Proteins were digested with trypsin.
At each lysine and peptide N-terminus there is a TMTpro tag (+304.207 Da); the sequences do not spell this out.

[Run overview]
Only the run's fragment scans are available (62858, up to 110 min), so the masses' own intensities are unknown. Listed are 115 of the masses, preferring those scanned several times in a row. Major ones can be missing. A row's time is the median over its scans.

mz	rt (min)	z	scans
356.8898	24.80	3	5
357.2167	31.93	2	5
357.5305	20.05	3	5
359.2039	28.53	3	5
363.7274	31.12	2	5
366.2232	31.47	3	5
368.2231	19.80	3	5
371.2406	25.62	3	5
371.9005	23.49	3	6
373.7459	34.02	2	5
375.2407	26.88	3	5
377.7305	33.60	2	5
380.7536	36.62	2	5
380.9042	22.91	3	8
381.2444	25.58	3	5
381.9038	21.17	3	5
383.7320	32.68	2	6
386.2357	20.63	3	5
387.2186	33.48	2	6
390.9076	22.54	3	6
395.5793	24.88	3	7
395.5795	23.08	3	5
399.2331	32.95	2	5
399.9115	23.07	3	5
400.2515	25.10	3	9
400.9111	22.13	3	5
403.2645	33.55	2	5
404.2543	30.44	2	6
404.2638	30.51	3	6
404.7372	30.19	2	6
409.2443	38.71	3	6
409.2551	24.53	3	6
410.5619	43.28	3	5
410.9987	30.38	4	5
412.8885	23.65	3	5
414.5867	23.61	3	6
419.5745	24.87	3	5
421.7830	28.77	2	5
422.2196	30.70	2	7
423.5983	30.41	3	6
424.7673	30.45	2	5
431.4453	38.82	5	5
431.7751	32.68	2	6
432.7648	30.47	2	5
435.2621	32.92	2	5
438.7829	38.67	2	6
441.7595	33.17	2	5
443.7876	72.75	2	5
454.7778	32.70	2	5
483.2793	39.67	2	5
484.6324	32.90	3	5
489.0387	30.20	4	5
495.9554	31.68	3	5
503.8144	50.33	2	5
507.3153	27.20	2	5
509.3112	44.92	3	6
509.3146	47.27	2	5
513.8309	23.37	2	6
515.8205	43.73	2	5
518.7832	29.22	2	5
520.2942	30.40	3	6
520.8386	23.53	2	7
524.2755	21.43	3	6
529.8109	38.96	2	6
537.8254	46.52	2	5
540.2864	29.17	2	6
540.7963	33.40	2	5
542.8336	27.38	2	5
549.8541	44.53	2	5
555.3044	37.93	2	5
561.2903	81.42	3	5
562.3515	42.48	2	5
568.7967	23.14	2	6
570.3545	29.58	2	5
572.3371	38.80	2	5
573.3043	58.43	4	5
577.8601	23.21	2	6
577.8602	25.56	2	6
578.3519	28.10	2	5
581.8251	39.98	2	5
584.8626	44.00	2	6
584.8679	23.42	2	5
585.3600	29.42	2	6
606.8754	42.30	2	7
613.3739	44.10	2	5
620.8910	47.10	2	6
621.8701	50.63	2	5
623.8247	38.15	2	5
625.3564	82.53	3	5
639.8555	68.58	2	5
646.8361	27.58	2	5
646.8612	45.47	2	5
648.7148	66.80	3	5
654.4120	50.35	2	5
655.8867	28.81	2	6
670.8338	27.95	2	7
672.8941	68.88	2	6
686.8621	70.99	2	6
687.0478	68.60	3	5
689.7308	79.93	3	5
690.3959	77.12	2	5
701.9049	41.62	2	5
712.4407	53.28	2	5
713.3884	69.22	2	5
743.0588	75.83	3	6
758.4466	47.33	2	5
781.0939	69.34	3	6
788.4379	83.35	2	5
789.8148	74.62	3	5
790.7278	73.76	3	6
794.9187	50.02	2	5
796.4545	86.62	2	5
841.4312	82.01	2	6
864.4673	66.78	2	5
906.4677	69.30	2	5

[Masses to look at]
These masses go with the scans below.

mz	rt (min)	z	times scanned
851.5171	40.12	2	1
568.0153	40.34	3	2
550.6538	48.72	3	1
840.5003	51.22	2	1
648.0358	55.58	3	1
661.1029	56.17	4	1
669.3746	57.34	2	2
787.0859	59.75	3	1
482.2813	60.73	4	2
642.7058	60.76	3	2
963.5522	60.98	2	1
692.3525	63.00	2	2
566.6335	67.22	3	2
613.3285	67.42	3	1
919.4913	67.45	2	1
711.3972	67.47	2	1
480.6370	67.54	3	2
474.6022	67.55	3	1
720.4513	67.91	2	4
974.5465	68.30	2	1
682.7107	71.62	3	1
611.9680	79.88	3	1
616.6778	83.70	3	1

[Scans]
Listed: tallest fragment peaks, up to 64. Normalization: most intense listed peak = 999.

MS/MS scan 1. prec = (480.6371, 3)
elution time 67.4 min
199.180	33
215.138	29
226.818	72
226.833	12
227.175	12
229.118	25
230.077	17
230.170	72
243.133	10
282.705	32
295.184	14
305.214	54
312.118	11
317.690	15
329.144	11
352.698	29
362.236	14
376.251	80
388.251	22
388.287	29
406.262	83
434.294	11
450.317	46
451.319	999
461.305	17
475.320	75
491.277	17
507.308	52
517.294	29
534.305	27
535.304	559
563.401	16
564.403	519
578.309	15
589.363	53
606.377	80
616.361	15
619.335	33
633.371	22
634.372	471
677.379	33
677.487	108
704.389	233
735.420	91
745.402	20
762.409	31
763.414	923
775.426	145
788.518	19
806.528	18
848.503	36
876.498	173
Putative peptide: TEVELLK (confidence 98%)
Assigned peaks:
y1: 451.319
b4: 763.414
b2: 535.304
y2: 564.403
b3: 634.372
b5: 876.498
y3: 677.487
a4: 735.420
b1: 406.262
a3: 606.377
whole tag: 305.214
a2: 507.308
a5: 848.503
int. LL-CO: 199.180
y2²⁺: 282.705
int. EL-CO: 215.138
b2-H2O: 517.294
int. EV: 229.118
b4-H2O: 745.402
y4-H2O: 788.518
y4: 806.528
b3-H2O: 616.361
int. LL: 227.175
y1-NH3: 434.294
int. EL: 243.133

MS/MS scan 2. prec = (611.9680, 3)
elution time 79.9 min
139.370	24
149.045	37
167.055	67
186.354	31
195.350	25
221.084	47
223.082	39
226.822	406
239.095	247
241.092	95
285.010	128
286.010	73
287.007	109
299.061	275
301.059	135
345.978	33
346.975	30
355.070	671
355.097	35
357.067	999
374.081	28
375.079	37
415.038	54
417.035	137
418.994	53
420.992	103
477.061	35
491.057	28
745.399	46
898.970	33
Putative peptide: unknown

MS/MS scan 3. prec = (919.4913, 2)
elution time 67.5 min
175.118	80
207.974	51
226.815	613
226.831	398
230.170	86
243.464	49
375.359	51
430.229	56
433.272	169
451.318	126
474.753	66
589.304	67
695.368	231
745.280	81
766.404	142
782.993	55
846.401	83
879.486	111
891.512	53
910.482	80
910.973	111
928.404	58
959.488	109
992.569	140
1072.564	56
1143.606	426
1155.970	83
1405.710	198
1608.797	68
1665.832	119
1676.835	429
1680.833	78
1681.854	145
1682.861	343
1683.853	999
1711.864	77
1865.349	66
Putative peptide: QFDALLQEQSAQR (confidence 99%)
Assigned peaks:
y10: 1143.606
b3: 695.368
y12: 1405.710
b1: 433.272
b4: 766.404
b6: 992.569
p-NH3²⁺: 910.973
b5: 879.486
y8: 959.488
y7: 846.401
y1: 175.118
p-H2O²⁺: 910.482
y5: 589.304
y9: 1072.564

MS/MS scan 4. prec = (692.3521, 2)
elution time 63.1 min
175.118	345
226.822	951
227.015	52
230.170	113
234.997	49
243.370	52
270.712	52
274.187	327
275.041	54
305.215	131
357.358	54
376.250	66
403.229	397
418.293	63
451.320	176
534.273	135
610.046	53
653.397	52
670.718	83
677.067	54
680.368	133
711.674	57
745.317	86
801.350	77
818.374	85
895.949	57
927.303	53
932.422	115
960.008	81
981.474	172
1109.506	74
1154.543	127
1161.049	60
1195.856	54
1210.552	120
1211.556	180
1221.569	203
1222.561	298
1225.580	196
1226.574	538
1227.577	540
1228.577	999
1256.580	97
Putative peptide: FNNWDEVR (confidence 99%)
Assigned peaks:
y3: 403.229
y1: 175.118
y2: 274.187
b5: 981.474
b3: 680.368
whole tag: 305.215
y7: 932.422
y6: 818.374
y6-NH3: 801.350

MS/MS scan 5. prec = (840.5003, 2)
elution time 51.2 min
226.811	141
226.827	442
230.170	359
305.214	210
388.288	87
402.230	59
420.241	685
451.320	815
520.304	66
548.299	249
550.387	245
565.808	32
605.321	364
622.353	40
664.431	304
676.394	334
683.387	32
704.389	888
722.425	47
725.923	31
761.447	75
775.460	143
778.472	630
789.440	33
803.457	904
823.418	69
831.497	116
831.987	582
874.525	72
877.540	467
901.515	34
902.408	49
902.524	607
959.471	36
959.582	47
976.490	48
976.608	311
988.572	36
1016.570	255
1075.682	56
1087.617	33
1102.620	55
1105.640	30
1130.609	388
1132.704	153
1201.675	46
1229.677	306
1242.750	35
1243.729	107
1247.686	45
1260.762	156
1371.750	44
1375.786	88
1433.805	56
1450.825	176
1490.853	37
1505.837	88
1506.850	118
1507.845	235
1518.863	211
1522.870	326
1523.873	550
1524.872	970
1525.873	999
Putative peptide: DQGVVVNNVK (confidence 99%)
Assigned peaks:
b5: 803.457
b4: 704.389
y1: 451.320
b1: 420.241
y4: 778.472
b6: 902.524
p-NH3²⁺: 831.987
y5: 877.540
b8: 1130.609
b3: 605.321
a4: 676.394
y6: 976.608
b9: 1229.677
y3: 664.431
b7: 1016.570
b2: 548.299
y2: 550.387
whole tag: 305.214
y9: 1260.762
y8: 1132.704
a5: 775.460
p-H2O²⁺: 831.497
y9-NH3: 1243.729
y4-NH3: 761.447
a6: 874.525
a2: 520.304
y7: 1075.682
a8: 1102.620
y6-NH3: 959.582
a7: 988.572

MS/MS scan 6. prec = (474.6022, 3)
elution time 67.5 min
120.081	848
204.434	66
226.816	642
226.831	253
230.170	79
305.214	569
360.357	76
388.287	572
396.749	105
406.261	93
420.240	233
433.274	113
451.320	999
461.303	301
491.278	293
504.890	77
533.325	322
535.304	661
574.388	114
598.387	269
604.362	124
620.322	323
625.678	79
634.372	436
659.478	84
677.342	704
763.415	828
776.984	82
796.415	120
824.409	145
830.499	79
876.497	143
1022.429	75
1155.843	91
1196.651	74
Putative peptide: DAEGFFK (confidence 99%)
Assigned peaks:
y1: 451.320
Imm-F: 120.081
b4: 677.342
whole tag: 305.214
b3: 620.322
b2: 491.278
y2: 598.387
b1: 420.240
b5: 824.409
a5: 796.415

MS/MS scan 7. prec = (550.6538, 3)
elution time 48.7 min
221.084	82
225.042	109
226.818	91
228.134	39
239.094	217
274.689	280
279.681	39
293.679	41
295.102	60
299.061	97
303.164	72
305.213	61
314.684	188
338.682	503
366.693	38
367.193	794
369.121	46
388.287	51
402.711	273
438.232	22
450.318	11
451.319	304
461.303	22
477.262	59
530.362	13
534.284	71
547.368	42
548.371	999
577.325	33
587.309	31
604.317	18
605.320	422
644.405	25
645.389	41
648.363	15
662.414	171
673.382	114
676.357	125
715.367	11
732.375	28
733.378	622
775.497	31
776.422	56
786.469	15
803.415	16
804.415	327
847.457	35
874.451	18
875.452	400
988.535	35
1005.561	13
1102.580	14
Putative peptide: GDGAAGAALNPK (confidence 99%)
Assigned peaks:
y2: 548.371
b6: 733.378
b4: 605.320
b8: 875.452
b7: 804.415
y1: 451.319
y2²⁺: 274.689
y3: 662.414
b5: 676.357
b3: 534.284
whole tag: 305.213
b2: 477.262
a7: 776.422
y3-NH3: 645.389
int. LN: 228.134
a8: 847.457
b9: 988.535
a4: 577.325
y4: 775.497
b4-H2O: 587.309
y3-H2O: 644.405
a5: 648.363
b10: 1102.580
y2-H2O: 530.362
b6-H2O: 715.367

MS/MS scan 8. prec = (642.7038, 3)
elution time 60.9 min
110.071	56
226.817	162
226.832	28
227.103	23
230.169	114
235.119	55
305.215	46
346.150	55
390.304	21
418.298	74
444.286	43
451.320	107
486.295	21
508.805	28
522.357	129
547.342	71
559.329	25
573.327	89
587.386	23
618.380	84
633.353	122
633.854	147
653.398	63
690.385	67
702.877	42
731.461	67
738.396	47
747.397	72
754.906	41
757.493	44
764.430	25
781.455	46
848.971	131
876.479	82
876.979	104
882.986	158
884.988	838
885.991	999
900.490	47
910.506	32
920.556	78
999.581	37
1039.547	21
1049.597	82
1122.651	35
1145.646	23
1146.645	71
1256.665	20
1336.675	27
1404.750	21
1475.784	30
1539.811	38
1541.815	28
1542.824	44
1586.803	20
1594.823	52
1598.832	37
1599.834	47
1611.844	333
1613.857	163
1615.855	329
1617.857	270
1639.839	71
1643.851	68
Putative peptide: LEALREEQMAK (confidence 99%)
Assigned peaks:
y2: 522.357
y1: 451.320
b7²⁺: 573.327
b3: 618.380
b1: 418.298
b2: 547.342
y9²⁺: 690.385
b4: 731.461
y3: 653.398
b10²⁺: 738.396
y4: 781.455
whole tag: 305.215
b5²⁺: 444.286
b9²⁺: 702.877
y10²⁺: 754.906
b6-NH3: 999.581
y5: 910.506
b10: 1475.784
b6²⁺: 508.805
y4-NH3: 764.430
b7: 1145.646
a1: 390.304
y6: 1039.547
b9: 1404.750

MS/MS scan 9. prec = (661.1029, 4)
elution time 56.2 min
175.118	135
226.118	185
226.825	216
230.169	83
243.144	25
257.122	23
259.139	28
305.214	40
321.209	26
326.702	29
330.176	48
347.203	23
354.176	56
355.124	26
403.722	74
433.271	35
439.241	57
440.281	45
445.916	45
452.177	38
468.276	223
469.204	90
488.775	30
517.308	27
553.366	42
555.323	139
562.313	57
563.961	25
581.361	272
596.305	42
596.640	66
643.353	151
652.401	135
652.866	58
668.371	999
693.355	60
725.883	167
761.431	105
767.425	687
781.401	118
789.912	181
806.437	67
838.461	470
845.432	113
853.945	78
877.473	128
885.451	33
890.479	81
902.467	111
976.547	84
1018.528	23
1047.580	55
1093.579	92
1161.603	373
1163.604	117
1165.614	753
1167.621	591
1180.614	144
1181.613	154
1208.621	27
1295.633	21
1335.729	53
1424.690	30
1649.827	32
Putative peptide: YLADAPQQDPEGNKTMVR (confidence 99%)
Assigned peaks:
y9²⁺: 668.371
b4: 767.425
b5: 838.461
b2: 581.361
b1: 468.276
int. PQ: 226.118
y11²⁺: 789.912
y10²⁺: 725.883
y7²⁺: 555.323
y1: 175.118
b3: 652.401
y11-NH3²⁺: 781.401
y12-NH3²⁺: 845.432
y13²⁺: 902.467
int. PQQD: 469.204
y12²⁺: 853.945
int. PQQ: 354.176
y9: 1335.729
y9³⁺: 445.916
a1: 440.281
a2: 553.366
whole tag: 305.214
int. QQ: 257.122
Looks chimeric with: QEMLAVATR (2+), giving y3 347.203, y5 517.308, b2 562.313, b3 693.355, y7 761.431, b4 806.437, b5 877.473, y8 890.479, b6 976.547, b7 1047.580

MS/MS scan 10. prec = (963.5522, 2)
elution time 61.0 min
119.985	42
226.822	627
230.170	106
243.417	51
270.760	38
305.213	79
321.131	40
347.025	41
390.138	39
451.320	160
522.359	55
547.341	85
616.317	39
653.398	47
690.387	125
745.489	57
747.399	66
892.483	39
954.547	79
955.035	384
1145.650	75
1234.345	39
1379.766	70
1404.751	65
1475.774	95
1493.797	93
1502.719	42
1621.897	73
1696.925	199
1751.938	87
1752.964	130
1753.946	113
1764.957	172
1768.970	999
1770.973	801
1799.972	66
Same neutral mass as scan 8, in a different charge state and at about the same time. The peaks in common include that scan's b2, b7, b9, b10, y1, y2, y3 and y9²⁺.
Putative peptide: LEALREEQMAK (confidence 99%)
Assigned peaks:
p-NH3²⁺: 955.035
y1: 451.320
y9²⁺: 690.387
b10: 1475.774
b2: 547.341
p-H2O²⁺: 954.547
whole tag: 305.213
b7: 1145.650
y9: 1379.766
b9: 1404.751
y2: 522.359
y3: 653.398
y5-H2O: 892.483

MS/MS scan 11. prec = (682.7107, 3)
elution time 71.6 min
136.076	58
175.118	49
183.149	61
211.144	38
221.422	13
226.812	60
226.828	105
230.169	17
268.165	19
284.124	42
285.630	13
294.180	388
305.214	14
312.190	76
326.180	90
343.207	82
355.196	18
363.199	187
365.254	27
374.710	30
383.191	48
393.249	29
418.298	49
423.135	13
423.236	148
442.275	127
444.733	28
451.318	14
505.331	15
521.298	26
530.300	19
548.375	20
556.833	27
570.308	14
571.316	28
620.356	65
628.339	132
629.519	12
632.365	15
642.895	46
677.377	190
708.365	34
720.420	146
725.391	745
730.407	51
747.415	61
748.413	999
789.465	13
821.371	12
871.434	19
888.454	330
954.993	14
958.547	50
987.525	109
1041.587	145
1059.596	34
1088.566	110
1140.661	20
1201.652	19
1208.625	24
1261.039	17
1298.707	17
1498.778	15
Putative peptide: LSDGAPLTVYPGEVPAR (confidence 99%)
Assigned peaks:
b5: 748.413
y7: 725.391
int. PLT-H2O: 294.180
y8: 888.454
b4: 677.377
y7²⁺: 363.199
a5: 720.420
b8-H2O: 1041.587
y6: 628.339
y4: 442.275
y10: 1088.566
y9: 987.525
y3-NH3: 326.180
y3: 343.207
int. PLT: 312.190
b3: 620.356
int. PL-CO: 183.149
Imm-Y: 136.076
b5-H2O: 730.407
b7: 958.547
y1: 175.118
b1: 418.298
int. PGEV: 383.191
int. PGE: 284.124
int. PL: 211.144
b8: 1059.596
y7-NH3: 708.365
y5: 571.316
y8²⁺: 444.733
b9-H2O: 1140.661
y8-NH3: 871.434
y11: 1201.652
int. VPA: 268.165
y12: 1298.707
b2: 505.331
whole tag: 305.214

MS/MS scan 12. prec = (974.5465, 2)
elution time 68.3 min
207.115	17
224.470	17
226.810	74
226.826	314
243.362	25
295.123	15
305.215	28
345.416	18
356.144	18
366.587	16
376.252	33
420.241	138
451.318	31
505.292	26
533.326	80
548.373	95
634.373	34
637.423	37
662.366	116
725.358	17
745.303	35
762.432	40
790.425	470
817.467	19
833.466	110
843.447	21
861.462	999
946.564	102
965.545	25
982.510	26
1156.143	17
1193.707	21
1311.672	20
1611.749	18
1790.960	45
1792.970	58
Putative peptide: AESYGGISELSVK (confidence 90%)
Assigned peaks:
y3: 637.423
b1: 376.252
y1: 451.318
whole tag: 305.215
b7: 982.510
b2: 505.292
p-H2O²⁺: 965.545
y9: 1193.707
b10: 1311.672

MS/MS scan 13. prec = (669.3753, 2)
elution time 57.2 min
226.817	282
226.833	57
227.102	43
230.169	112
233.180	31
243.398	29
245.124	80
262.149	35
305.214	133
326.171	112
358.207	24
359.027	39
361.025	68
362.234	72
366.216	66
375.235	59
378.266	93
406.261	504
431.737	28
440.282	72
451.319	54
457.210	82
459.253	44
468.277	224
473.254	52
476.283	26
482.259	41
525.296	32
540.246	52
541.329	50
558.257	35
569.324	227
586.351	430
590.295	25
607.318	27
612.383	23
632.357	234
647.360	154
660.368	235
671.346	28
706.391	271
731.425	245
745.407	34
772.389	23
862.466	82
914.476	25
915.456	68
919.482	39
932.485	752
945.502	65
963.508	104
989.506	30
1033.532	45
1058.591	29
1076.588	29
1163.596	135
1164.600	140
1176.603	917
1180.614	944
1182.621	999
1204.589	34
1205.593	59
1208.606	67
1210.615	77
Putative peptide: TPEVMTLSR (confidence 99%)
Assigned peaks:
y8: 932.485
b1: 406.261
y6: 706.391
b4: 731.425
p-H2O²⁺: 660.368
b3: 632.357
whole tag: 305.214
int. PEV: 326.171
b6: 963.508
a1: 378.266
b5: 862.466
int. PEVM: 457.210
y2-NH3: 245.124
y8-NH3: 915.456
b6-H2O: 945.502
y3: 375.235
y4-NH3: 459.253
y2: 262.149
int. PEVMT: 558.257
b7-H2O: 1058.591
b7: 1076.588
int. PEVMTL: 671.346
y5: 607.318
y4: 476.283
y8-H2O: 914.476
y5-NH3: 590.295
y3-NH3: 358.207

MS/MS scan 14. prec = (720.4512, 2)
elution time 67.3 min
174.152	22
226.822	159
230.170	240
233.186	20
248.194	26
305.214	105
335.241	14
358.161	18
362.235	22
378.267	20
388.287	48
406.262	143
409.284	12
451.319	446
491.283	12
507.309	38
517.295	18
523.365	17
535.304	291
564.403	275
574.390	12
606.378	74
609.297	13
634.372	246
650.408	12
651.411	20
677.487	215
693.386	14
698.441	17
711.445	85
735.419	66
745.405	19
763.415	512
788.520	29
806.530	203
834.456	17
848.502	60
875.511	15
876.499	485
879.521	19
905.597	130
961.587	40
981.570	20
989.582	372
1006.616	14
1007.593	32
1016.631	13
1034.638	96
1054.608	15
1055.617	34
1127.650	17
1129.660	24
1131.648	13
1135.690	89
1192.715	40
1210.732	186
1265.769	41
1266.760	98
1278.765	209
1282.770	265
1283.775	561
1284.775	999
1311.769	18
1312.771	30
The same neutral mass as scan 1, in a different charge state and at about the same time. The peaks in common include that scan's b2, b3, b4, b5, y1, y2, y3 and y4.
Putative peptide: TEVELLK (confidence 99%)
Assigned peaks:
b4: 763.415
b5: 876.499
y1: 451.319
b6: 989.582
b2: 535.304
y2: 564.403
b3: 634.372
y3: 677.487
y4: 806.530
b1: 406.262
y5: 905.597
whole tag: 305.214
y6: 1034.638
p-H2O²⁺: 711.445
a3: 606.378
a4: 735.419
a5: 848.502
a6: 961.587
a2: 507.309
y4-H2O: 788.520
a1: 378.267
b4-H2O: 745.405
int. EVE: 358.161
b2-H2O: 517.295
y6-H2O: 1016.631

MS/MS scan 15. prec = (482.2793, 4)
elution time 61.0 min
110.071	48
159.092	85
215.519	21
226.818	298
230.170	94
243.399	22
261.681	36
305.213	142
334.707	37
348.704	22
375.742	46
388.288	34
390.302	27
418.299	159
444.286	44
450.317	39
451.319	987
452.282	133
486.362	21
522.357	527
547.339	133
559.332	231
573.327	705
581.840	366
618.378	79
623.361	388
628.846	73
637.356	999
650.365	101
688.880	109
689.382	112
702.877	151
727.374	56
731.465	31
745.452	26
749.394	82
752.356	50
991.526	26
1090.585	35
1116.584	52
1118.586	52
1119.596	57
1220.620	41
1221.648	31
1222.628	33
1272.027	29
The same neutral mass as scan 8, at another charge and at about the same time. The peaks in common include scan 8's b2, b3, b4, b5²⁺, b7²⁺, b9²⁺, y1 and y2.
Putative peptide: LEALREEQMAK (confidence 99%)
Assigned peaks:
b8²⁺: 637.356
y1: 451.319
b7²⁺: 573.327
y2: 522.357
b1: 418.299
b9²⁺: 702.877
whole tag: 305.213
b2: 547.339
b3: 618.378
b8-NH3²⁺: 628.846
b5²⁺: 444.286
y2²⁺: 261.681
b4: 731.465
a1: 390.302

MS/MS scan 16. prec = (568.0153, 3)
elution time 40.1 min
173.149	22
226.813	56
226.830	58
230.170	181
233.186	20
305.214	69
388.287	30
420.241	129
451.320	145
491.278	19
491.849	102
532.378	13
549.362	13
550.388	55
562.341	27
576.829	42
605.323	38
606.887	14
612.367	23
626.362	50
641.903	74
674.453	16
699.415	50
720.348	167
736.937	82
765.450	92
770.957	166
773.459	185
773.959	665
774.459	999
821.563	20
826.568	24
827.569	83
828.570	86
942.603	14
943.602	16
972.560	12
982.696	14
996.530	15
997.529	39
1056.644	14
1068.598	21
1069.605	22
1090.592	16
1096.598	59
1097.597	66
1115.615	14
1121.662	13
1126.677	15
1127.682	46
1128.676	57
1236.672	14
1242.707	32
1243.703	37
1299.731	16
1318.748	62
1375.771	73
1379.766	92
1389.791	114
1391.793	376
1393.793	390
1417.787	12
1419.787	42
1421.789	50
Putative peptide: DANDKVK (confidence 99%)
Assigned peaks:
b4: 720.348
y1: 451.320
b1: 420.241
y3²⁺: 491.849
y6²⁺: 641.903
whole tag: 305.214
y2: 550.388
b6²⁺: 626.362
b5²⁺: 576.829
b3: 605.323
p-NH3³⁺: 562.341
b2: 491.278
y3: 982.696
y2-H2O: 532.378
y4²⁺: 549.362

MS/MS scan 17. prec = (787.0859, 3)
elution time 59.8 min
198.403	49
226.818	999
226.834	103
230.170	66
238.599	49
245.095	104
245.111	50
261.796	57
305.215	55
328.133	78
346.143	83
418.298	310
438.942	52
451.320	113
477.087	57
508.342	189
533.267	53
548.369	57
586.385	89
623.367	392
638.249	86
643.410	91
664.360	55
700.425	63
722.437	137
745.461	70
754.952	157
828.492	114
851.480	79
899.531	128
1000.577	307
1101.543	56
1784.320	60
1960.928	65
Putative peptide: LPAGGQATPM(ox)TYEVN(deam)GK (confidence 95%)
Assigned peaks:
y3: 623.367
b1: 418.298
b8: 1000.577
y2: 508.342
y4: 722.437
b7: 899.531
b6: 828.492
y1: 451.320
int. PM(ox): 245.095
b4: 643.410
b3: 586.385
int. PM(ox)TYE: 638.249
int. TPM(ox): 346.143
y5: 851.480
int. TPM(ox)-H2O: 328.133
b5: 700.425
whole tag: 305.215

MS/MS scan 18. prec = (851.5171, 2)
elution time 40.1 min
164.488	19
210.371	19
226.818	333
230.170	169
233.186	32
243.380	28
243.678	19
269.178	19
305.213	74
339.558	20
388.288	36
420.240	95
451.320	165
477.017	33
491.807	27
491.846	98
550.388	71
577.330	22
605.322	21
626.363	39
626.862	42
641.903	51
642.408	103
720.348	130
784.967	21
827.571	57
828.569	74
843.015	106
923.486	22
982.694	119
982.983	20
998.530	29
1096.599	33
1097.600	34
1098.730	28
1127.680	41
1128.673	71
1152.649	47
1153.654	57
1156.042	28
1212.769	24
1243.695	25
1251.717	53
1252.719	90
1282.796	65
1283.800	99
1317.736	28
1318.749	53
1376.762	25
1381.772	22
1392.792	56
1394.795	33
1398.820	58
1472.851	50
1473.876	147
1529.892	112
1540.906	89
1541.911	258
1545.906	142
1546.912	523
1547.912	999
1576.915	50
Same neutral mass as scan 16, in a different charge state and at about the same time. The peaks in common include scan 16's b1, b3, b4, b6²⁺, y1, y2, y3 and y6²⁺.
Putative peptide: DANDKVK (confidence 98%)
Assigned peaks:
y1: 451.320
b4: 720.348
y3: 982.694
y6 13C: 1283.800
b1: 420.240
whole tag: 305.213
y2: 550.388
y6: 1282.796
b5 13C: 1153.654
b6: 1251.717
y6²⁺: 641.903
b5: 1152.649
b6²⁺ 13C: 626.862
b6²⁺: 626.363
a3: 577.330
b3: 605.322

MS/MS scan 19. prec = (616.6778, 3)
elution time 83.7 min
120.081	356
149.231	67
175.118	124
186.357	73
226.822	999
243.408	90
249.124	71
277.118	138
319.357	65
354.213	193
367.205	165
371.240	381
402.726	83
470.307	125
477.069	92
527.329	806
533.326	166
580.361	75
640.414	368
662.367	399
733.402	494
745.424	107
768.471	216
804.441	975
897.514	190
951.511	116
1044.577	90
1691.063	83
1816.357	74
Putative peptide: EVEAAFEQLGVPVR (confidence 99%)
Assigned peaks:
b5: 804.441
y5: 527.329
b4: 733.402
b3: 662.367
y3: 371.240
y6: 640.414
Imm-F: 120.081
y7: 768.471
y3-NH3: 354.213
y8: 897.514
b2: 533.326
int. FE: 277.118
y4: 470.307
y1: 175.118
b6: 951.511
y9: 1044.577
int. FE-CO: 249.124

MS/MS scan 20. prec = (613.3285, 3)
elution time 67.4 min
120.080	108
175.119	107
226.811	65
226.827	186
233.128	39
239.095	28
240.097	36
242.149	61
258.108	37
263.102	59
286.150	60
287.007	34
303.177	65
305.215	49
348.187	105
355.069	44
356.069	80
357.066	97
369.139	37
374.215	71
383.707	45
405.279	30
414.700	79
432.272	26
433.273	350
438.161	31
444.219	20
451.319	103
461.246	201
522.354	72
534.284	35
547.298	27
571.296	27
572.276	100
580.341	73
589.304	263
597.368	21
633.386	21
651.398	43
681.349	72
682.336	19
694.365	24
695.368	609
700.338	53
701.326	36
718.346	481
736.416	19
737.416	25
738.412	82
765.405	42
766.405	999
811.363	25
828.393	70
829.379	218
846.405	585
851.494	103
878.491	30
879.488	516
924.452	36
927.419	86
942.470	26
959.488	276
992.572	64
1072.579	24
The same neutral mass as scan 3, in a different charge state and at about the same time. Shared peaks include scan 3's b4, b5, b6, y1, y5, y7, y8 and y9.
Putative peptide: QFDALLQEQSAQR (confidence 99%)
Assigned peaks:
b4: 766.405
b3: 695.368
y7: 846.405
b5: 879.488
y6: 718.346
b1: 433.273
y8: 959.488
y5: 589.304
y7-NH3: 829.379
y4: 461.246
Imm-F: 120.080
y1: 175.119
a5: 851.494
y5-NH3: 572.276
a4: 738.412
y7-H2O²⁺: 414.700
b2: 580.341
y3: 374.215
y7-H2O: 828.393
y2: 303.177
b6: 992.572
int. LQ: 242.149
y2-NH3: 286.150
int. FD: 263.102
y6-H2O: 700.338
whole tag: 305.215
int. QE: 258.108
y6-NH3: 701.326
int. QE-H2O: 240.097
a1: 405.279
y5-H2O: 571.296
y8-NH3: 942.470
y9: 1072.579
y4-NH3: 444.219

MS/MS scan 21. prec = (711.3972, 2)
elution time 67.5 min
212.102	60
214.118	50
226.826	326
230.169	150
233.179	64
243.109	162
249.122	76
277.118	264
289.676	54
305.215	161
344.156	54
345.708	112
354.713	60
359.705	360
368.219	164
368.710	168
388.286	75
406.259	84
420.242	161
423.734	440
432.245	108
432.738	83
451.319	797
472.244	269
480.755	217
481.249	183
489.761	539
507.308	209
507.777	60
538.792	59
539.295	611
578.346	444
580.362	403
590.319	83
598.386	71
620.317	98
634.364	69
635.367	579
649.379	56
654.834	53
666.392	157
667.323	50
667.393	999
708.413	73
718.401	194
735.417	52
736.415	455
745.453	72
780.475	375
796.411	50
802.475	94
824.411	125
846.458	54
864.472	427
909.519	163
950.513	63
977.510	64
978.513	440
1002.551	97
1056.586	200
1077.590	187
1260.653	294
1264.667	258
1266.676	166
The same neutral mass as scan 6, at another charge and at about the same time. The peaks in common include scan 6's b1, b3, b5, y1 and y2.
Putative peptide: DAEGFFK (confidence 90%)
Assigned peaks:
y1: 451.319
whole tag: 305.215
b1: 420.242
b5: 824.411
b3: 620.317
y6: 1002.551
y4: 802.475
y3: 745.453
y2: 598.386
a5: 796.411
Looks chimeric with: TTAGTQNVFEISEK (3+), giving b2 507.308, b3 578.346, y2 580.362, b4 635.367, y3 667.393, b5 736.415, y4 780.475, b6 864.472, y5 909.519, b7 978.513, y6 1056.586

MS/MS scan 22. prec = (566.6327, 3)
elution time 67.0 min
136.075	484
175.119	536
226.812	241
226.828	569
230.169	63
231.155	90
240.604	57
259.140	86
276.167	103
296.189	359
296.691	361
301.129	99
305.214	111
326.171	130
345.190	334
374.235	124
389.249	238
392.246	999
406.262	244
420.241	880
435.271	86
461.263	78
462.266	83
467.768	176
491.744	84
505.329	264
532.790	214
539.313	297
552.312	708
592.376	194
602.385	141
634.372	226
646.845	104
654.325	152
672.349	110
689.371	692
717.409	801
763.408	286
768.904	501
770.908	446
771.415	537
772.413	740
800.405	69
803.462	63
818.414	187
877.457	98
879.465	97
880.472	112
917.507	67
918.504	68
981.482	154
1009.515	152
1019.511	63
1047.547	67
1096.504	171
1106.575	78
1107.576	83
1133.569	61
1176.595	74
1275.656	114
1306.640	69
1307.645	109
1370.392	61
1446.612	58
Putative peptide: SPLDYEHYLTR (confidence 99%)
Assigned peaks:
b1: 392.246
b4: 717.409
y4: 552.312
y5: 689.371
y1: 175.119
Imm-Y: 136.075
y5²⁺: 345.190
y3: 389.249
y6: 818.414
y8: 1096.504
y7: 981.482
b6: 1009.515
b3: 602.385
int. PLD: 326.171
b5: 880.472
whole tag: 305.214
y5-NH3: 672.349
y10 13C: 1307.645
y2: 276.167
int. HY: 301.129
y2-NH3: 259.140
y10: 1306.640
y6-H2O: 800.405

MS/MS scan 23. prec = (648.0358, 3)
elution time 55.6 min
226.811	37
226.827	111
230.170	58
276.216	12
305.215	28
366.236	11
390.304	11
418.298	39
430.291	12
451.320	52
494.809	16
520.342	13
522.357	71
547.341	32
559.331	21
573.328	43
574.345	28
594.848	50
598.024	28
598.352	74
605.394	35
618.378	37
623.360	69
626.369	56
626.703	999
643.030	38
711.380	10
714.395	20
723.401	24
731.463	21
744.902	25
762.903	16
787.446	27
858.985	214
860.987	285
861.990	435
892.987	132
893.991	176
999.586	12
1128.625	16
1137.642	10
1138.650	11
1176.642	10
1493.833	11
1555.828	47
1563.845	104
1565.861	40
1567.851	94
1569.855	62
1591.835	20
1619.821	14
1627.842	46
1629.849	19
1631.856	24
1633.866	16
Against scan 10, the neutral mass is about 16.00 Da heavier. The peaks in common include scan 10's b2, y1 and y2.
Putative peptide: LEALREEQM(ox)AK (confidence 90%)
Assigned peaks:
p-CH4SO³⁺: 626.703
y2: 522.357
y1: 451.320
b7²⁺: 573.328
b1: 418.298
b3: 618.378
y3-CH4SO: 605.394
b2: 547.341
whole tag: 305.215
b4: 731.463
y10²⁺: 762.903
b7-NH3: 1128.625
b6-NH3: 999.586
a1: 390.304

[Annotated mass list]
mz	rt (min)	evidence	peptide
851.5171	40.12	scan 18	DANDKVK
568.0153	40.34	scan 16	DANDKVK
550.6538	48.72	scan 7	GDGAAGAALNPK
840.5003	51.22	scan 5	DQGVVVNNVK
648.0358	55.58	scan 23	LEALREEQM(ox)AK
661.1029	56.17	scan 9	YLADAPQQDPEGNKTMVR
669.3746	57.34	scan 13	TPEVMTLSR
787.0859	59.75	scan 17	LPAGGQATPM(ox)TYEVN(deam)GK
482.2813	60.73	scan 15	LEALREEQMAK
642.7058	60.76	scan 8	LEALREEQMAK
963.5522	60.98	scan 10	LEALREEQMAK
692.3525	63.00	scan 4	FNNWDEVR
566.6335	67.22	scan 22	SPLDYEHYLTR
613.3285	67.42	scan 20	QFDALLQEQSAQR
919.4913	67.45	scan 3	QFDALLQEQSAQR
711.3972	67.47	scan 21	DAEGFFK
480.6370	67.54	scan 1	TEVELLK
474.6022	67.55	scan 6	DAEGFFK
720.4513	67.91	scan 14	TEVELLK
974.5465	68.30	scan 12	AESYGGISELSVK
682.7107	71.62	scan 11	LSDGAPLTVYPGEVPAR
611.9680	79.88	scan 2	unknown
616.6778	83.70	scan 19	EVEAAFEQLGVPVR